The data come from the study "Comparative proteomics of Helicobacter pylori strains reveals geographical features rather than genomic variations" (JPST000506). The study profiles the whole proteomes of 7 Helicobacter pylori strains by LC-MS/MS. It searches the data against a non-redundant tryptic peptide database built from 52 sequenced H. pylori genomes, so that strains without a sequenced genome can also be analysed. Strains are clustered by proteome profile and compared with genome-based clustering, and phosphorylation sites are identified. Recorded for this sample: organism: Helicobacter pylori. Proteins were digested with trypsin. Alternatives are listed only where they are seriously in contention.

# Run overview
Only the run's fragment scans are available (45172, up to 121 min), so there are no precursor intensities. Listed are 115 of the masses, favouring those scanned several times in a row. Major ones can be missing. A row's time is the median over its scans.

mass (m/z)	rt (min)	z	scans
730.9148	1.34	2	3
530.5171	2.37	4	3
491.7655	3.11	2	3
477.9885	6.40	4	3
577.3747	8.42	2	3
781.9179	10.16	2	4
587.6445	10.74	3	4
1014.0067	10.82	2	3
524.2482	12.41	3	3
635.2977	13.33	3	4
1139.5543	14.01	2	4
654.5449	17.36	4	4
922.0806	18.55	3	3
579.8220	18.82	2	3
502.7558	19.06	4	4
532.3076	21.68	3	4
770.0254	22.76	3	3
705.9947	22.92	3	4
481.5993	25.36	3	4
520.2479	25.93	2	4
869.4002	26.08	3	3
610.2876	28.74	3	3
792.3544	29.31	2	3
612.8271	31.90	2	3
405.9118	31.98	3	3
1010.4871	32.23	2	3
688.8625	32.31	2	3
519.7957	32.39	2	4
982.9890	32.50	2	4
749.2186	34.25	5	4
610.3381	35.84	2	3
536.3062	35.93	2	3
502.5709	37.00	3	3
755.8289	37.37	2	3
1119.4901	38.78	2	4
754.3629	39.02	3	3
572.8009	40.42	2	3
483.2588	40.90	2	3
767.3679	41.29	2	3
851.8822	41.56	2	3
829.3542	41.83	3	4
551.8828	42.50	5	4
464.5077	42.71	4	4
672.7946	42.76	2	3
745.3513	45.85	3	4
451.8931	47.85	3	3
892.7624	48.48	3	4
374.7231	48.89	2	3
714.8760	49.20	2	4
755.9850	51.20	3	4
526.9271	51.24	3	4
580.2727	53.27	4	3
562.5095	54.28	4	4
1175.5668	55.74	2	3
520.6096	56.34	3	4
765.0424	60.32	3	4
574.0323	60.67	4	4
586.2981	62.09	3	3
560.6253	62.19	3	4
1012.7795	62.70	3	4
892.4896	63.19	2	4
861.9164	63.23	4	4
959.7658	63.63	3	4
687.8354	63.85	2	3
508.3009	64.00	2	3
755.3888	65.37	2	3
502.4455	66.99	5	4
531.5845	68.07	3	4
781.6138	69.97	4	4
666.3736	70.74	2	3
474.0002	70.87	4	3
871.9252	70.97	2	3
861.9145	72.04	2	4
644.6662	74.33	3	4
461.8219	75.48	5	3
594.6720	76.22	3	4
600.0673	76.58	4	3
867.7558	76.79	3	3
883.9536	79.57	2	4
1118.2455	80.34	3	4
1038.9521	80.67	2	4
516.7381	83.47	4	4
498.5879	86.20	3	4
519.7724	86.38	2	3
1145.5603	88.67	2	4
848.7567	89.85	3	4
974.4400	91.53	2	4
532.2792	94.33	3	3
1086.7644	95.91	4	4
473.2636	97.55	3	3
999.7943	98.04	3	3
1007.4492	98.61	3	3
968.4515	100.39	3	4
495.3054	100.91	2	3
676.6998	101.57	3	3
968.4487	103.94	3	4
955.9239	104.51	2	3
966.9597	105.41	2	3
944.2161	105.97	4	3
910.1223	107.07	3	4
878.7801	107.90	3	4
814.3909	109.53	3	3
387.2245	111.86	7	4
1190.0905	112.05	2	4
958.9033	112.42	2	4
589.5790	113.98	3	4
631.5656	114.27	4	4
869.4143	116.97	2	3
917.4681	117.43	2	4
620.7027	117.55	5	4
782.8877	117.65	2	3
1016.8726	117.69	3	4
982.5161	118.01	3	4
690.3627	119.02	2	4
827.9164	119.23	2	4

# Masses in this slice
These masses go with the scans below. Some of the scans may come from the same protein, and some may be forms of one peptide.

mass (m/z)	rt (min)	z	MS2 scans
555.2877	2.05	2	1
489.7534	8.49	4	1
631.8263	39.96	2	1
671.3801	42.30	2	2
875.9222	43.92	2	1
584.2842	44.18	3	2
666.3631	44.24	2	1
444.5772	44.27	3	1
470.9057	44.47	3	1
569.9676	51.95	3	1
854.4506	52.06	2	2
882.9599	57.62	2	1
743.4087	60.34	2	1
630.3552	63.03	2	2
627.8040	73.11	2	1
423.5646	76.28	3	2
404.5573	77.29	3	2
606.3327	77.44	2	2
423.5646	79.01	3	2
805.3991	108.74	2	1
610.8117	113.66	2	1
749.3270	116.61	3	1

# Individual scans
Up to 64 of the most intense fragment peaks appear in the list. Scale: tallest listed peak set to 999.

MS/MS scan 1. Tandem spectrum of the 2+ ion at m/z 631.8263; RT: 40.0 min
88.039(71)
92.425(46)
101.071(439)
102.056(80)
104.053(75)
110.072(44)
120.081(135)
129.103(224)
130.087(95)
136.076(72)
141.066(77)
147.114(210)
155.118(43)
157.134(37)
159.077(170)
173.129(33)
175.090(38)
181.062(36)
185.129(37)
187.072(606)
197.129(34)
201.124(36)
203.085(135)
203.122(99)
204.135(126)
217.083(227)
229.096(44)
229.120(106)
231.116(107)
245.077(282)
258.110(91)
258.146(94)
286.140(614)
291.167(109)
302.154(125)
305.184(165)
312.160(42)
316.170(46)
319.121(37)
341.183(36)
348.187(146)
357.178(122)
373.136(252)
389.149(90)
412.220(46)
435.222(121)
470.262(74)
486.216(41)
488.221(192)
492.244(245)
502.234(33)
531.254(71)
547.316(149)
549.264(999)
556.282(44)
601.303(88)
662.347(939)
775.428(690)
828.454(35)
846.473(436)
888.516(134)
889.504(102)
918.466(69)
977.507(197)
Labelled peaks:
y1+	147.114
y2+	204.135
y3+	291.167
y4+	348.187
y5+	435.222
y6+	492.244
y7+	549.264
y8+	662.347
y9+	775.428
y10+	846.473
y11+	977.507
b2+	187.072
b3+	286.140
b5+	488.221
b6+	601.303
y1-H2O+	129.103
y1-NH3+	130.087
y7-H2O+	531.254
y10-H2O+	828.454
a2+	159.077
a3+	258.146
int AI-CO	157.134
int MA-CO	175.090
int AI	185.129
int EV-CO	201.124
int MA	203.085
int VM-CO	203.122
int EV	229.120
int VM	231.116
int VMA	302.154
int MAI	316.170
E immonium	102.056
M immonium	104.053
Ranked matches:
1) GEVMAILGGSGSGK (0.99)
Protein: ABC transporter ATP-binding protein (BIZ48_01730, A0A0B2E3I8)

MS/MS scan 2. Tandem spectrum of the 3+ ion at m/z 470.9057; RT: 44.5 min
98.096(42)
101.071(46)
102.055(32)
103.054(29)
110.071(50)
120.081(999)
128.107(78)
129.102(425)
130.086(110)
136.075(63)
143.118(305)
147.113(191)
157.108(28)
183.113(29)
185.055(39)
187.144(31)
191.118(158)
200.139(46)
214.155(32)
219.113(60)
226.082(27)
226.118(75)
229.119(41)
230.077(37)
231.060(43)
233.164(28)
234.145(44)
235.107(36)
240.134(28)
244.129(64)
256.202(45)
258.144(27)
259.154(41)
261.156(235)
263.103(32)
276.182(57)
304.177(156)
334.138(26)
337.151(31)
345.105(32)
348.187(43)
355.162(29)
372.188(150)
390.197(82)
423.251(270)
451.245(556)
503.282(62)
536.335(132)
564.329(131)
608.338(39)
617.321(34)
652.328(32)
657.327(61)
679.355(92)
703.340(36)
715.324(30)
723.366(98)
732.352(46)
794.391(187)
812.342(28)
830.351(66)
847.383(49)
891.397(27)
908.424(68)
Labelled peaks:
y1+	147.113
y2+	261.156
y3+	390.197
y4+	503.282
y5+	617.321
y6+	732.352
y7+	847.383
b2+	304.177
b3+	451.245
b4+	564.329
b5+	679.355
b7+	908.424
y1-H2O+	129.102
y1-NH3+	130.086
y2-NH3+	244.129
y3-H2O+	372.188
y6-NH3+	715.324
y7-NH3+	830.351
b7-NH3+	891.397
a2+	276.182
a3+	423.251
a4+	536.335
int ID	229.119
int DN	230.077
int DD	231.060
int DDN	345.105
E immonium	102.055
F immonium	120.081
Ranked matches:
1) RFFIDDNLENK (0.99)
Protein: Putative methylthiotransferase HP_0285 (HP_0285, P56130) (or a close relative)

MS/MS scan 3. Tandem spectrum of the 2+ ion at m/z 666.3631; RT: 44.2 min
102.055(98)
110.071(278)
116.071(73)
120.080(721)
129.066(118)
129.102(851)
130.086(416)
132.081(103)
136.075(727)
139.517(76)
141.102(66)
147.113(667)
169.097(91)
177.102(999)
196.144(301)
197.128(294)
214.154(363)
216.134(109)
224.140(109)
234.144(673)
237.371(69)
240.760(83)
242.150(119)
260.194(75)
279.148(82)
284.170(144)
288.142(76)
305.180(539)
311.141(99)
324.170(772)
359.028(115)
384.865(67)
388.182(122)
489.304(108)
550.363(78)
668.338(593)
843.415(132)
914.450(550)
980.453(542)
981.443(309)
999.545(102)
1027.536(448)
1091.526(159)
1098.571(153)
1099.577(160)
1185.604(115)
Labelled peaks:
y1+	147.113
y2+	234.144
y3+	305.180
y5+	489.304
b7+	843.415
b8+	914.450
b9+	1027.536
b10+	1098.571
b11+	1185.604
y1-H2O+	129.102
y1-NH3+	130.086
y2-H2O+	216.134
a9+	999.545
E immonium	102.055
b10+ iso1	1099.577
Ranked matches:
1) SDRELLEAIASK (0.90)
Protein: a variant or close relative of Putative methylthiotransferase HP_0285 (HP_0285, P56130)

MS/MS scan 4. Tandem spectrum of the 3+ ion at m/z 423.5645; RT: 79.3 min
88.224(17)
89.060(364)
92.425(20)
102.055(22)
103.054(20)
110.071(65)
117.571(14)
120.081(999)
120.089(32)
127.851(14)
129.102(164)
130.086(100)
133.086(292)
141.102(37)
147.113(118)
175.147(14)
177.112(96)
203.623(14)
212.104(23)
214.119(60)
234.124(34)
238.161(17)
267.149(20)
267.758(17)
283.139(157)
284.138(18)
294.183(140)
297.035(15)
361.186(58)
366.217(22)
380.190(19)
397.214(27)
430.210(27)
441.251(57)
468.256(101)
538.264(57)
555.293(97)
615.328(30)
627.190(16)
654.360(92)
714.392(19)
Labelled peaks:
y1+	147.113
y2+	294.183
y3+	441.251
y4+	555.293
y5+	654.360
b4+	468.256
b5+	615.328
b6+	714.392
y1-H2O+	129.102
y1-NH3+	130.086
y4-NH3+	538.264
b2-H2O++	133.086
b3-NH3+	380.190
int PN	212.104
int VN	214.119
int PNA	283.139
int FVN	361.186
int PNAF	430.210
F immonium	120.081
Ranked matches:
1) [+57.0215]-KPNAFVNFFK (0.50)
2) K[+57.0215]PNAFVNFFK (0.05)
3) anything else (0.45)
The peaks do not settle the modification site.
Protein: CagZeta protein (cagZeta, E0WJ53), if the peptide is right

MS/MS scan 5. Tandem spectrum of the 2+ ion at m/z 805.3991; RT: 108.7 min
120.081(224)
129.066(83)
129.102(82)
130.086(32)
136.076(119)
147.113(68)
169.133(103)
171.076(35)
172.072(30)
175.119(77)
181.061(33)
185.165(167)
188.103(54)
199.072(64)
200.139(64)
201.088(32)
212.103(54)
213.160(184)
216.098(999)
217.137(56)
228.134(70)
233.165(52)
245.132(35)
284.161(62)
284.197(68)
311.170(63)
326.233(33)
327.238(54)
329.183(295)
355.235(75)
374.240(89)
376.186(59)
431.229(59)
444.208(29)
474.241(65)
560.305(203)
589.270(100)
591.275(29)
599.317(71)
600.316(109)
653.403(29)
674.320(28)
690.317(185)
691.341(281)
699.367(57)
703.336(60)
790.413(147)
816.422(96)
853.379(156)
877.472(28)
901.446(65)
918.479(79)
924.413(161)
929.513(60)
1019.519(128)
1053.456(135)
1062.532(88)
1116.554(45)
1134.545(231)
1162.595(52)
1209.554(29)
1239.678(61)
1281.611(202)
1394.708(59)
Labelled peaks:
y1+	147.113
y3+	374.240
y5+	560.305
y6+	691.341
y7+	790.413
y8+	918.479
y9+	1019.519
y10+	1134.545
y11+	1281.611
y12+	1394.708
b2+	216.098
b3+	329.183
b5+	591.275
y1-H2O+	129.102
y1-NH3+	130.086
b2-NH3+	199.072
b3-H2O+	311.170
b6-H2O+	674.320
b8-H2O+	901.446
a2+	188.103
int NL-CO	200.139
int NL	228.134
int LFD	376.186
int DTQV	444.208
F immonium	120.081
Ranked matches:
1) TNLFDTQVMGENLK (0.99)
Protein: a variant or close relative of Putative methylthiotransferase HP_0285 (HP_0285, P56130)

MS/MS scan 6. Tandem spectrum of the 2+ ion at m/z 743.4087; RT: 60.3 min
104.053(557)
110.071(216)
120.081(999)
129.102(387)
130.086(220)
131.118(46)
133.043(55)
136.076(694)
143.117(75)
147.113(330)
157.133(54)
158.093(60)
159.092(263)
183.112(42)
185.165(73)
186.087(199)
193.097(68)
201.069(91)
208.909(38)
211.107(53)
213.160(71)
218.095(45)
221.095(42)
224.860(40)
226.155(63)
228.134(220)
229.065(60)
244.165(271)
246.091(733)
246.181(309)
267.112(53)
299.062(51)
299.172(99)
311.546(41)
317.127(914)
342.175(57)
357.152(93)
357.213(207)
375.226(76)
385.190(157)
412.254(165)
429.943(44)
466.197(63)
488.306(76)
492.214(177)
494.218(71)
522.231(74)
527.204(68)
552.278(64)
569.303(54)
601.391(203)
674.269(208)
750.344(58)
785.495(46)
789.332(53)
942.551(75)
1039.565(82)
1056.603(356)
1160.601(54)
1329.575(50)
Labelled peaks:
y1+	147.113
y2+	246.181
y3+	375.226
y4+	488.306
y5+	601.391
y8+	942.551
y9+	1056.603
b2+	246.091
b3+	317.127
y1-H2O+	129.102
y1-NH3+	130.086
y3-H2O+	357.213
b2-NH3+	229.065
a2+	218.095
int NA-CO	158.093
int VL-CO	185.165
int NA	186.087
int VL	213.160
int IN	228.134
int NAI	299.172
int INN	342.175
int NNQ	357.152
M immonium	104.053
Ranked matches:
1) MNAINNQVLIEVK (0.99)
Protein: ABC transporter ATP-binding protein (BIZ48_01730, A0A0B2E3I8)

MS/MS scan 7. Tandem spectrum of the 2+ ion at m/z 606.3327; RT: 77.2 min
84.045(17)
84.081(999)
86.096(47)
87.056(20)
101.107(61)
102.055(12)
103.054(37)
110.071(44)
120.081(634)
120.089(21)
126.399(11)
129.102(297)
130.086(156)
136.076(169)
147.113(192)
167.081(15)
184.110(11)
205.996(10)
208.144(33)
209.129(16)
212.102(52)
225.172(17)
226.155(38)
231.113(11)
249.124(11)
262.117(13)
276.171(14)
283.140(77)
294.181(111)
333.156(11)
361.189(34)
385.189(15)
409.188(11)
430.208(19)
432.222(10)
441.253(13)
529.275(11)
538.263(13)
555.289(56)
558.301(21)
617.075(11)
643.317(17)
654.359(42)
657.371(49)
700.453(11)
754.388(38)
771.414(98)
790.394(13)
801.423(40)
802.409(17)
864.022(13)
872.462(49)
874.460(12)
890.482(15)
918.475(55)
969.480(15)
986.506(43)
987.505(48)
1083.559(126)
Labelled peaks:
y1+	147.113
y2+	294.181
y3+	441.253
y4+	555.289
y5+	654.359
y6+	801.423
y7+	872.462
y8+	986.506
y9+	1083.559
b2+	226.155
b5+	558.301
b6+	657.371
b7+	771.414
b8+	918.475
y1-H2O+	129.102
y1-NH3+	130.086
y2-H2O+	276.171
y4-NH3+	538.263
y8-NH3+	969.480
b2-H2O+	208.144
b2-NH3+	209.129
b7-NH3+	754.388
a1+	101.107
a8+	890.482
int PN	212.102
int NF	262.117
int PNA	283.140
int NAF	333.156
int FVN	361.189
int NFF	409.188
int PNAF	430.208
int NAFV	432.222
int PNAFV	529.275
int PNAFVN	643.317
K-NH3 immonium	84.081
N immonium	87.056
F immonium	120.081
y8+ iso1	987.505
Ranked matches:
1) KPNAFVNFFK (0.99)
Protein: CagZeta protein (cagZeta, E0WJ53)

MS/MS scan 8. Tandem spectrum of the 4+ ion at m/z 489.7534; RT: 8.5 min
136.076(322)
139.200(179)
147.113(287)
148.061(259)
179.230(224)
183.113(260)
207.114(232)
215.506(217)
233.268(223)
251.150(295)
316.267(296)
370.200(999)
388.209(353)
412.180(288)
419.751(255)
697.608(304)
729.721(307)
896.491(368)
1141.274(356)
Labelled peaks:
y1+	147.113
b2+	251.150
b3+	388.209
b3-H2O+	370.200
Ranked matches:
1) HLHIALQHSHDFMLEK (0.55)
2) anything else (0.45)
Protein: a variant or close relative of Putative methylthiotransferase HP_0285 (HP_0285, P56130), if the peptide is right

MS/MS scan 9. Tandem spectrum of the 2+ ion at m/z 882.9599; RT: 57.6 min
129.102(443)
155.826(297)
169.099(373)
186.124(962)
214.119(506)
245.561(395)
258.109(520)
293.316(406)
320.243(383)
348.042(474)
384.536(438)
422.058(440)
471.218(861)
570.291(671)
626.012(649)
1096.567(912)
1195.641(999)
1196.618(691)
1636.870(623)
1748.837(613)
Labelled peaks:
y11+	1096.567
y12+	1195.641
b2+	214.119
b4+	471.218
b5+	570.291
y1-H2O+	129.102
a2+	186.124
int QE	258.109
Ranked matches:
1) [+57.0215]-GVQEVVLTGTNVGSYGK (0.35)
2) anything else (0.65)
Protein: Putative methylthiotransferase HP_0285 (HP_0285, P56130) (or a close relative), if the peptide is right

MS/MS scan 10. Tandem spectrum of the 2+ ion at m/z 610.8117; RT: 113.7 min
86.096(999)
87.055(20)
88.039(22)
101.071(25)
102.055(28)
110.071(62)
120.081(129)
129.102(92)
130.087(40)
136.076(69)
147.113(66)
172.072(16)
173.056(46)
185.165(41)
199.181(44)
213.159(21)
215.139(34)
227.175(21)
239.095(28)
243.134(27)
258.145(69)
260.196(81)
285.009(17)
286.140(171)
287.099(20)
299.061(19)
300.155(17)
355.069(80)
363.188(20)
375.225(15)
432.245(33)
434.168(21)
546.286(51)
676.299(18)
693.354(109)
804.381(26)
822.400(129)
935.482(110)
Labelled peaks:
y1+	147.113
y2+	260.196
y3+	375.225
y4+	432.245
y5+	546.286
y6+	693.354
y7+	822.400
y8+	935.482
b2+	173.056
b3+	286.140
y1-H2O+	129.102
y1-NH3+	130.087
y7-H2O+	804.381
a1+	88.039
a3+	258.145
int NG	172.072
int LL-CO	199.181
int LE-CO	215.139
int LL	227.175
int LE	243.134
int NGD	287.099
int FNGD	434.168
L/I immonium	86.096
N immonium	87.055
E immonium	102.055
F immonium	120.081
Ranked matches:
1) DGLLEFNGDLK (0.99)
Protein: ABC transporter ATP-binding protein (BIZ48_01730, A0A0B2E3I8)

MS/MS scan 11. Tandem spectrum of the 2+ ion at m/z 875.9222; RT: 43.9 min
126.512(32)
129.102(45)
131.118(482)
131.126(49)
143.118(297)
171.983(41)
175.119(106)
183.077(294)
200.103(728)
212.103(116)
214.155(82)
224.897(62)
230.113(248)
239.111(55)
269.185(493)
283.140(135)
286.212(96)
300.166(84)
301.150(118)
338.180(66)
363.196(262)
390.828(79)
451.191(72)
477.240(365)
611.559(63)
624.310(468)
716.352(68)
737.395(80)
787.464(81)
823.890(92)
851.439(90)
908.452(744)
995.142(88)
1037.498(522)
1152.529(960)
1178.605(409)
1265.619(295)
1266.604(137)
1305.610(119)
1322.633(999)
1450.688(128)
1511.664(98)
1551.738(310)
Labelled peaks:
y1+	175.119
y3+	363.196
y4+	477.240
y5+	624.310
y6+	737.395
y7+	851.439
y8+	908.452
y9+	1037.498
y10+	1152.529
y11+	1265.619
y12+	1322.633
y13+	1450.688
y14+	1551.738
b2+	200.103
b3+	301.150
y12-NH3+	1305.610
b2-NH3+	183.077
b3-H2O+	283.140
int QT-H2O	212.103
int QT	230.113
Ranked matches:
1) AQTQGLDEGNLFNSTR (0.99)
Protein: ABC transporter ATP-binding protein (BIZ48_01730, A0A0B2E3I8)

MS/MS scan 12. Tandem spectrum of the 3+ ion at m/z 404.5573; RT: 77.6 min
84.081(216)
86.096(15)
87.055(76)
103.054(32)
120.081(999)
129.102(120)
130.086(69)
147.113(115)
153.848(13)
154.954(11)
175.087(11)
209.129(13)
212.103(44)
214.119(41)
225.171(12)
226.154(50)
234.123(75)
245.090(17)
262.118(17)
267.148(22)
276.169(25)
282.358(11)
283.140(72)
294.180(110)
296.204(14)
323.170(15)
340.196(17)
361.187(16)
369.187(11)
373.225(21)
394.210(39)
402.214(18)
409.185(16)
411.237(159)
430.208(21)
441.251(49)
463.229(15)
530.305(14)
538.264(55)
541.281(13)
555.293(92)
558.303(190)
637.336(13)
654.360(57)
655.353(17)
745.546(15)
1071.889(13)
The same neutral mass as scan 7, at another charge and at about the same time. Shared peaks include that scan's b2+, b5+, y1+, y2+, y3+, y4+ and y5+.
Labelled peaks:
y1+	147.113
y2+	294.180
y3+	441.251
y4+	555.293
y5+	654.360
b2+	226.154
b3+	340.196
b4+	411.237
b5+	558.303
y1-H2O+	129.102
y1-NH3+	130.086
y2-H2O+	276.169
y4-NH3+	538.264
y5-NH3+	637.336
b2-NH3+	209.129
b3-NH3+	323.170
b4-NH3+	394.210
b5-NH3+	541.281
a5+	530.305
int PN	212.103
int VN	214.119
int NF-CO	234.123
int NF	262.118
int PNA	283.140
int FVN	361.187
int NFF	409.185
int PNAF	430.208
K-NH3 immonium	84.081
N immonium	87.055
F immonium	120.081
Ranked matches:
1) KPNAFVNFFK (0.99)
Protein: CagZeta protein (cagZeta, E0WJ53)

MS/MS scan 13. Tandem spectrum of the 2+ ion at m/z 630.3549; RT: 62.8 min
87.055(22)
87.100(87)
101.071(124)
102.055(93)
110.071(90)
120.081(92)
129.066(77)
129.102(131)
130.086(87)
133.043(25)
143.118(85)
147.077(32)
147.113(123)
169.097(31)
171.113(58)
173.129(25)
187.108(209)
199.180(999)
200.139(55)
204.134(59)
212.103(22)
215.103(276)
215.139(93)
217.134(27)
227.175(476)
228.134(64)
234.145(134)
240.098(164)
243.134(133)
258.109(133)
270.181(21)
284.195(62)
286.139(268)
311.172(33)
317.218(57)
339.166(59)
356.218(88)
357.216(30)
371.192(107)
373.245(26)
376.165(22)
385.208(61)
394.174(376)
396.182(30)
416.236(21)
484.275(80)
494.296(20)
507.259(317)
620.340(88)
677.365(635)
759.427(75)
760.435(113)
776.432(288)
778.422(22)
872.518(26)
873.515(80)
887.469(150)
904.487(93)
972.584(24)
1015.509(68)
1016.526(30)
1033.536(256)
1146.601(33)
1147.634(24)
Labelled peaks:
y1+	147.113
y2+	234.145
y3+	394.174
y4+	507.259
y5+	620.340
y6+	677.365
y7+	776.432
y8+	904.487
y9+	1033.536
b2+	227.175
b3+	356.218
b4+	484.275
y1-H2O+	129.102
y1-NH3+	130.086
y3-H2O+	376.165
y8-NH3+	887.469
a2+	199.180
int GL-CO	143.118
int GL	171.113
int QV-CO	200.139
int LE-CO	215.139
int QV	228.134
int EQ-H2O	240.098
int LE	243.134
int EQ	258.109
int VGL	270.181
int GLL	284.195
int LEQ	371.192
Q immonium	101.071
E immonium	102.055
C(cam) immonium	133.043
Ranked matches:
1) ILEQVGLLC[+57.0215]SK (0.99)
Protein: Putative methylthiotransferase HP_0285 (HP_0285, P56130) (or a close relative)

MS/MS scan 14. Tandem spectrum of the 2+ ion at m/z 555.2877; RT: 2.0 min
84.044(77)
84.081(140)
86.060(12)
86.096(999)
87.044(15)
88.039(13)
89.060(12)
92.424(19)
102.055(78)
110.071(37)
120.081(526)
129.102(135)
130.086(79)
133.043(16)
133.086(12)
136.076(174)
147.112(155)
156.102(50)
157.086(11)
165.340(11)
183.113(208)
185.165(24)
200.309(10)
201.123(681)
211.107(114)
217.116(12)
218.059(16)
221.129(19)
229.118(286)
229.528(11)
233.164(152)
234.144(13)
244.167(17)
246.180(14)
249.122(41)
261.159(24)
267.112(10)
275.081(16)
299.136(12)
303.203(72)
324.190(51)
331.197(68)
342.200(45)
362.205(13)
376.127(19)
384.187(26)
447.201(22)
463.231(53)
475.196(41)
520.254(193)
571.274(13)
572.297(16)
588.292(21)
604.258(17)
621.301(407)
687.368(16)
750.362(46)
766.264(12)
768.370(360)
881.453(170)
Labelled peaks:
y1+	147.112
y2+	246.180
y3+	303.203
y4+	463.231
y5+	520.254
y6+	621.301
y7+	768.370
y8+	881.453
b2+	229.118
b3+	342.200
y1-H2O+	129.102
y1-NH3+	130.086
y7-H2O+	750.362
b2-H2O+	211.107
b3-H2O+	324.190
a1+	102.055
a2+	201.123
int GC[+57.0215]	218.059
int FT-CO	221.129
int LF-CO	233.164
int FT	249.122
int LF	261.159
int GC[+57.0215]G	275.081
int LFT	362.205
int TGC[+57.0215]G	376.127
E-H2O immonium	84.044
K-NH3 immonium	84.081
L/I immonium	86.096
F immonium	120.081
C(cam) immonium	133.043
Ranked matches:
1) EVLFTGC[+57.0215]GVK (0.99)
Protein: Putative methylthiotransferase HP_0285 (HP_0285, P56130) (or a close relative)

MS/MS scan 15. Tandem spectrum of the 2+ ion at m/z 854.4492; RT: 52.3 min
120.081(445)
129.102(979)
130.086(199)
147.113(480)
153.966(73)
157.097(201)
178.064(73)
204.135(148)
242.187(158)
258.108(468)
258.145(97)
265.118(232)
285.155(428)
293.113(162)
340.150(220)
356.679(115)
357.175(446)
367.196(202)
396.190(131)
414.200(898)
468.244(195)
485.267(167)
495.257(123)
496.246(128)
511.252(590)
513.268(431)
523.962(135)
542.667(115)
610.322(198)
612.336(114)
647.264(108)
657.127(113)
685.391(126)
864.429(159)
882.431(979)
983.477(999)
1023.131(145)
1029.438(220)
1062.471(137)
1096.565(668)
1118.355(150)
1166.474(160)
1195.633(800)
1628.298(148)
Labelled peaks:
y1+	147.113
y2+	204.135
y3+	367.196
y5+	511.252
y6+	610.322
y9+	882.431
y10+	983.477
y11+	1096.565
y12+	1195.633
b2+	157.097
b3+	285.155
b4+	414.200
b5+	513.268
b6+	612.336
y1-NH3+	130.086
y9-H2O+	864.429
b4-H2O+	396.190
b5-H2O+	495.257
b5-NH3+	496.246
a2+	129.102
int QE	258.108
int VQE	357.175
Ranked matches:
1) GVQEVVLTGTNVGSYGK (0.99)
Protein: Putative methylthiotransferase HP_0285 (HP_0285, P56130) (or a close relative)

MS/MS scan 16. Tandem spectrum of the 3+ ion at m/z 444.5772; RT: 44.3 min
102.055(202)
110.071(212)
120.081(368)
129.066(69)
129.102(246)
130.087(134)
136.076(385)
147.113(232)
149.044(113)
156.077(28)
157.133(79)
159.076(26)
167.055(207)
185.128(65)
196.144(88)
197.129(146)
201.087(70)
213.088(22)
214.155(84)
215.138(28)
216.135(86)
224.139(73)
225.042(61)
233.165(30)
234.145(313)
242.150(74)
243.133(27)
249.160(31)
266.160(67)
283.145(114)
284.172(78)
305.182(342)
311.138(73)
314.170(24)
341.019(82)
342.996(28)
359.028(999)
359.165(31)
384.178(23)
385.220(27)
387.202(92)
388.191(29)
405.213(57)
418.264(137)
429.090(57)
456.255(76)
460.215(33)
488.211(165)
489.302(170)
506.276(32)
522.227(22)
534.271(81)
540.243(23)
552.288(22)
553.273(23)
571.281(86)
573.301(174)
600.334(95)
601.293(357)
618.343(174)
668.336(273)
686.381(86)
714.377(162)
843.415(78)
The same neutral mass as scan 3, in a different charge state and at about the same time. Shared peaks include that scan's b7+, y1+, y2+, y3+ and y5+.
Labelled peaks:
y1+	147.113
y2+	234.145
y3+	305.182
y4+	418.264
y5+	489.302
y6+	618.343
b3+	359.165
b4+	488.211
b5+	601.293
b6+	714.377
b7+	843.415
y1-H2O+	129.102
y1-NH3+	130.087
y2-H2O+	216.135
y6-H2O+	600.334
a4+	460.215
a5+	573.301
a6+	686.381
int LEA	314.170
E immonium	102.055
Ranked matches:
1) SDRELLEAIASK (0.99)
Protein: a variant or close relative of Putative methylthiotransferase HP_0285 (HP_0285, P56130)

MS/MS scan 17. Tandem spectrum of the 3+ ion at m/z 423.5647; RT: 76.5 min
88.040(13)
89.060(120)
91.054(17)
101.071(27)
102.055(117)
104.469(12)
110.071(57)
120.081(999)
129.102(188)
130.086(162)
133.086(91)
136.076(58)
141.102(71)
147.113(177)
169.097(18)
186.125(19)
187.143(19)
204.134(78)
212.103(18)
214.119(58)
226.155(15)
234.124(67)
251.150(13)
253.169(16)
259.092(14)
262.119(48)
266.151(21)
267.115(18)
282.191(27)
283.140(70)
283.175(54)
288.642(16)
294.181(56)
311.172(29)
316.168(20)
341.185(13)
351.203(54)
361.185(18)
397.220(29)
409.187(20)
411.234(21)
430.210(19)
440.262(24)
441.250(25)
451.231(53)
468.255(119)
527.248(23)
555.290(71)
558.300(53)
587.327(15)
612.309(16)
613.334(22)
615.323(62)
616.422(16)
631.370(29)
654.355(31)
Against scan 7, the neutral mass is about 57.02 Da heavier. The peaks in common include scan 7's y1+, y2+, y3+, y4+ and y5+. Moved by the same mass: that scan's b2+ to 283.175, b5+ to 615.323.
Labelled peaks:
y1+	147.113
y2+	294.181
y3+	441.250
y4+	555.290
y5+	654.355
b1+	186.125
b2+	283.175
b3+	397.220
b4+	468.255
b5+	615.323
y1-H2O+	129.102
y1-NH3+	130.086
b2-NH3+	266.151
b2-H2O++	133.086
b4-NH3+	451.231
a4+	440.262
a5+	587.327
int PN	212.103
int VN	214.119
int NF-CO	234.124
int NF	262.119
int PNA	283.140
int FVN	361.185
int NFF	409.187
int PNAF	430.210
F immonium	120.081
Ranked matches:
1) [+57.0215]-KPNAFVNFFK (0.75)
2) K[+57.0215]PNAFVNFFK (0.15)
The peaks do not settle the modification site.
Protein: CagZeta protein (cagZeta, E0WJ53)

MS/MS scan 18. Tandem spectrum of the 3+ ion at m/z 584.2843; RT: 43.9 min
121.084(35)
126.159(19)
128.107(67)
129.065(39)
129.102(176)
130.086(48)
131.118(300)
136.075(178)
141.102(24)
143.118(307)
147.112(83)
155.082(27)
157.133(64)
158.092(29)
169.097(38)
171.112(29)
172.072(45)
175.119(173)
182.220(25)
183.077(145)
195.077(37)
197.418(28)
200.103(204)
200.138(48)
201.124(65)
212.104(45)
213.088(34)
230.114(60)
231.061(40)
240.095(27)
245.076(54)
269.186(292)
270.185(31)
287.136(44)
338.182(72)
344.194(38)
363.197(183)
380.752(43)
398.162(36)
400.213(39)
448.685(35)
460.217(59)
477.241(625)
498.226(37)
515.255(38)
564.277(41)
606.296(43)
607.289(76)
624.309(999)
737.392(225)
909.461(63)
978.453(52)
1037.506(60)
Same neutral mass as scan 11, at another charge and at about the same time. Shared peaks include that scan's b2+, y1+, y3+, y4+, y5+, y6+ and y9+.
Labelled peaks:
y1+	175.119
y3+	363.197
y4+	477.241
y5+	624.309
y6+	737.392
y9+	1037.506
b2+	200.103
y1-NH3+	158.092
y4-NH3+	460.217
y5-H2O+	606.296
y5-NH3+	607.289
b2-NH3+	183.077
int GL-CO	143.118
int GL	171.112
int GN	172.072
int QT-H2O	212.104
int QT	230.114
int DE	245.076
int TQG	287.136
Ranked matches:
1) AQTQGLDEGNLFNSTR (0.90)
Protein: ABC transporter ATP-binding protein (BIZ48_01730, A0A0B2E3I8)

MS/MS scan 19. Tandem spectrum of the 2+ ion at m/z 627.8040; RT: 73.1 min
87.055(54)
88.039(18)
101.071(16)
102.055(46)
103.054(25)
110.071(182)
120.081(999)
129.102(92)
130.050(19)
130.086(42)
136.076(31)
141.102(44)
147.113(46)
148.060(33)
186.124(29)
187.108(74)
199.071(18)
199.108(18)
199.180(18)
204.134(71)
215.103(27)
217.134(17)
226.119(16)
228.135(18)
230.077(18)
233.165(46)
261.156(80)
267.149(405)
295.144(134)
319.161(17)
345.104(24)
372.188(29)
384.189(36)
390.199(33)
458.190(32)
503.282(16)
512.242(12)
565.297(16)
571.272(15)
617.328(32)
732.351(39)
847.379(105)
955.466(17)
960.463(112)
Against scan 2, the neutral mass is about 156.10 Da lighter. Shared peaks include that scan's y1+, y2+, y3+, y4+, y5+, y6+ and y7+. Moved by the same mass: that scan's b3+ to 295.144 (b2+ here).
Labelled peaks:
y1+	147.113
y2+	261.156
y3+	390.199
y4+	503.282
y5+	617.328
y6+	732.351
y7+	847.379
y8+	960.463
b2+	295.144
y1-H2O+	129.102
y1-NH3+	130.086
y3-H2O+	372.188
a2+	267.149
int NL	228.135
int DN	230.077
int DDN	345.104
int IDDN	458.190
N immonium	87.055
D immonium	88.039
E immonium	102.055
F immonium	120.081
Ranked matches:
1) FFIDDNLENK (0.99)
Protein: Putative methylthiotransferase HP_0285 (HP_0285, P56130) (or a close relative)

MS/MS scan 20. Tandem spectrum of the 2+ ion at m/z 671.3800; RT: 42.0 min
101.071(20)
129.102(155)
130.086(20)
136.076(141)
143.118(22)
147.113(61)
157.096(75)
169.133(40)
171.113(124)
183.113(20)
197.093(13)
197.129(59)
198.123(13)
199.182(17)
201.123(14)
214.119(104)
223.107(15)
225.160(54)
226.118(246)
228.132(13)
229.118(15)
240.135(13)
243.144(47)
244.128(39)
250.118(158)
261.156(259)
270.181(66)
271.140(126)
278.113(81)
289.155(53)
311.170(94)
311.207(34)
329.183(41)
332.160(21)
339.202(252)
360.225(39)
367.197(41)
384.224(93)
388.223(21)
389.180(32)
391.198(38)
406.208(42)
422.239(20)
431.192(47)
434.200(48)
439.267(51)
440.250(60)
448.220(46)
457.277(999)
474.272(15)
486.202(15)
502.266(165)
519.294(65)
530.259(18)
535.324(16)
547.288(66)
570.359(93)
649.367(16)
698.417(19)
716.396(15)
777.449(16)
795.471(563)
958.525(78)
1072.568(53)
Labelled peaks: none
Ranked matches: unassigned

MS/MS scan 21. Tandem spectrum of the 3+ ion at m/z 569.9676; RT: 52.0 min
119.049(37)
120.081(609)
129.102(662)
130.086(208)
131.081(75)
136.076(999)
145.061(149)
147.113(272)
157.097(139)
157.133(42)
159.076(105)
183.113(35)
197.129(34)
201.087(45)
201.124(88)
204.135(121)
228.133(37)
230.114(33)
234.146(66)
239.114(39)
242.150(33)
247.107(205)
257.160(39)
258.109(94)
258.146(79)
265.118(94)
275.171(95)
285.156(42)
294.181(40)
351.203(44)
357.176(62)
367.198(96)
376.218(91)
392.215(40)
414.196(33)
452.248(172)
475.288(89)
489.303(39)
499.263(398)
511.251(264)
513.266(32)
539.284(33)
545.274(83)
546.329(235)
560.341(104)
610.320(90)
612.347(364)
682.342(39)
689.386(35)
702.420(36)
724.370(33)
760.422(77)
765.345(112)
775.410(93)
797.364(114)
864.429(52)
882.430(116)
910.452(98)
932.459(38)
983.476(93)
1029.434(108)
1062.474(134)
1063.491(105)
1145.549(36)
The same neutral mass as scan 15, in a different charge state and at about the same time. Recurring here: that scan's b5+, y1+, y2+, y3+, y5+, y6+, y9+ and y10+.
Labelled peaks:
y1+	147.113
y2+	204.135
y3+	367.198
y5+	511.251
y6+	610.320
y7+	724.370
y9+	882.430
y10+	983.476
b2+	157.097
b3+	285.156
b4+	414.196
b5+	513.266
y1-NH3+	130.086
y9-H2O+	864.429
a2+	129.102
a3+	257.160
int TG-CO	131.081
int GS	145.061
int TG	159.076
int VQ	228.133
int QE-CO	230.114
int QE	258.109
int VQE	357.176
Y immonium	136.076
Ranked matches:
1) GVQEVVLTGTNVGSYGK (0.99)
Protein: Putative methylthiotransferase HP_0285 (HP_0285, P56130) (or a close relative)

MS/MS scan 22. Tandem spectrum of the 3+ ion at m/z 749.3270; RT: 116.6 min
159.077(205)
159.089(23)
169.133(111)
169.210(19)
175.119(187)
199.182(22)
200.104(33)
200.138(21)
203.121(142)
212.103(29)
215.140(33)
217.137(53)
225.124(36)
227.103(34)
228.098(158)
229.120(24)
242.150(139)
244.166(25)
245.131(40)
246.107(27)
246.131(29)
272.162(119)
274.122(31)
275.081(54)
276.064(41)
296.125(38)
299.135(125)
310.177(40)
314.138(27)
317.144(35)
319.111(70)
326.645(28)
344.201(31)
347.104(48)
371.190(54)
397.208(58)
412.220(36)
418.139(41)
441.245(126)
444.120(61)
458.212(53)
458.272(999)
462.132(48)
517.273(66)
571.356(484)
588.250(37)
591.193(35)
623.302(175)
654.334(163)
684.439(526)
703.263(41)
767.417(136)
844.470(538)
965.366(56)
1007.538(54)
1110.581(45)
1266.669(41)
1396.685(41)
Labelled peaks:
y1+	175.119
y4+	458.272
y5+	571.356
y6+	684.439
y7+	844.470
y8+	1007.538
b2+	242.150
b3+	371.190
b5+	588.250
b6+	703.263
b8+	965.366
y4-NH3+	441.245
b2-NH3+	225.124
int C[+57.0215]I	274.122
int C[+57.0215]N	275.081
int C[+57.0215]D	276.064
int EGC[+57.0215]	347.104
int EGC[+57.0215]D	462.132
Ranked matches:
1) IQEGC[+57.0215]DFDC[+57.0215]NYC[+57.0215]IIPSVR (0.99)
Protein: Putative methylthiotransferase HP_0285 (HP_0285, P56130) (or a close relative)

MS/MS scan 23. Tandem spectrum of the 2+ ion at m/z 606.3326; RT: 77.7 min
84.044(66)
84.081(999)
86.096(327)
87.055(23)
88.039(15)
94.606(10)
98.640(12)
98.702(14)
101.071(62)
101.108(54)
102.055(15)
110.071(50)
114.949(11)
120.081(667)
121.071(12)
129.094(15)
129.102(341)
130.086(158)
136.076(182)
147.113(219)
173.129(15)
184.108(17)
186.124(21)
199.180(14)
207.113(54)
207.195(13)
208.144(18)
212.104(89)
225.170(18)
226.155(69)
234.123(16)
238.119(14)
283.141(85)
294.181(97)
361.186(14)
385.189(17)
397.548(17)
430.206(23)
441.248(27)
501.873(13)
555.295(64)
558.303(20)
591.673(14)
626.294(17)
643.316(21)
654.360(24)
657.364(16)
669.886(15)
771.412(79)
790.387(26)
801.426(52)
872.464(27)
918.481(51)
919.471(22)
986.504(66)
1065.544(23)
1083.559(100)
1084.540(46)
The same precursor as scan 7. Recurring here: scan 7's y2+, y3+, y4+, y5+, y6+, y7+, y8+ and y9+.
Labelled peaks:
y1+	147.113
y2+	294.181
y3+	441.248
y4+	555.295
y5+	654.360
y6+	801.426
y7+	872.464
y8+	986.504
y9+	1083.559
b2+	226.155
b5+	558.303
b6+	657.364
b7+	771.412
b8+	918.481
b9+	1065.544
y1-H2O+	129.102
y1-NH3+	130.086
b2-H2O+	208.144
a1+	101.108
int PNA	283.141
int FVN	361.186
int PNAF	430.206
int PNAFVN	643.316
K-NH3 immonium	84.081
N immonium	87.055
F immonium	120.081
Ranked matches:
1) KPNAFVNFFK (0.99)
Protein: CagZeta protein (cagZeta, E0WJ53)

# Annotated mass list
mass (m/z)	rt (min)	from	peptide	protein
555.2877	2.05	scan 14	EVLFTGC[+57.0215]GVK	HP_0285 (or a close relative)
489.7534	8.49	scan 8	HLHIALQHSHDFMLEK (uncertain)	a variant or close relative of HP_0285, if the peptide is right
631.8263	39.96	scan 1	GEVMAILGGSGSGK	ABC transporter ATP-binding protein (A0A0B2E3I8)
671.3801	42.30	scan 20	no label	-
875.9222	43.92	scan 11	AQTQGLDEGNLFNSTR	ABC transporter ATP-binding protein (A0A0B2E3I8)
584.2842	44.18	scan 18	AQTQGLDEGNLFNSTR	ABC transporter ATP-binding protein (A0A0B2E3I8)
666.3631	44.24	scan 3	SDRELLEAIASK	a variant or close relative of HP_0285
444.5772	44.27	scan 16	SDRELLEAIASK	a variant or close relative of HP_0285
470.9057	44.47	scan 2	RFFIDDNLENK	HP_0285 (or a close relative)
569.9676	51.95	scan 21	GVQEVVLTGTNVGSYGK	HP_0285 (or a close relative)
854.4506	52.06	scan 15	GVQEVVLTGTNVGSYGK	HP_0285 (or a close relative)
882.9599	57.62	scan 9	[+57.0215]-GVQEVVLTGTNVGSYGK (only a guess)	HP_0285 (or a close relative), if the peptide is right
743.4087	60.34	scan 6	MNAINNQVLIEVK	ABC transporter ATP-binding protein (A0A0B2E3I8)
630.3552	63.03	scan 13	ILEQVGLLC[+57.0215]SK	HP_0285 (or a close relative)
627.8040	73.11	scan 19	FFIDDNLENK	HP_0285 (or a close relative)
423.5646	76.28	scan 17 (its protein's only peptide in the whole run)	[+57.0215]-KPNAFVNFFK (site uncertain)	cagZeta (rests on one peptide)
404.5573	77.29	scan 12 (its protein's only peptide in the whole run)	KPNAFVNFFK	cagZeta (rests on one peptide)
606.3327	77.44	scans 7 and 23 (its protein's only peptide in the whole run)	KPNAFVNFFK	cagZeta (rests on one peptide)
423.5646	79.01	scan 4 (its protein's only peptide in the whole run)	[+57.0215]-KPNAFVNFFK (uncertain)	cagZeta, if the peptide is right (rests on one peptide)
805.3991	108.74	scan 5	TNLFDTQVMGENLK	a variant or close relative of HP_0285
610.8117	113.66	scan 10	DGLLEFNGDLK	ABC transporter ATP-binding protein (A0A0B2E3I8)
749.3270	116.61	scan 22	IQEGC[+57.0215]DFDC[+57.0215]NYC[+57.0215]IIPSVR	HP_0285 (or a close relative)

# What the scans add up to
- Scans 1, 6, 10, 11 and 18: 4 peptides of ABC transporter ATP-binding protein (BIZ48_01730, A0A0B2E3I8). These scans cover residues 1-13, 35-48, 222-232 and 238-253 of its 261 residues.
- Scans 2, 3, 5, 13, 14, 15, 16, 19, 21 and 22: 8 peptides of Putative methylthiotransferase HP_0285 (HP_0285, P56130) or of its close relatives. Scans 8 and 9 may belong here too.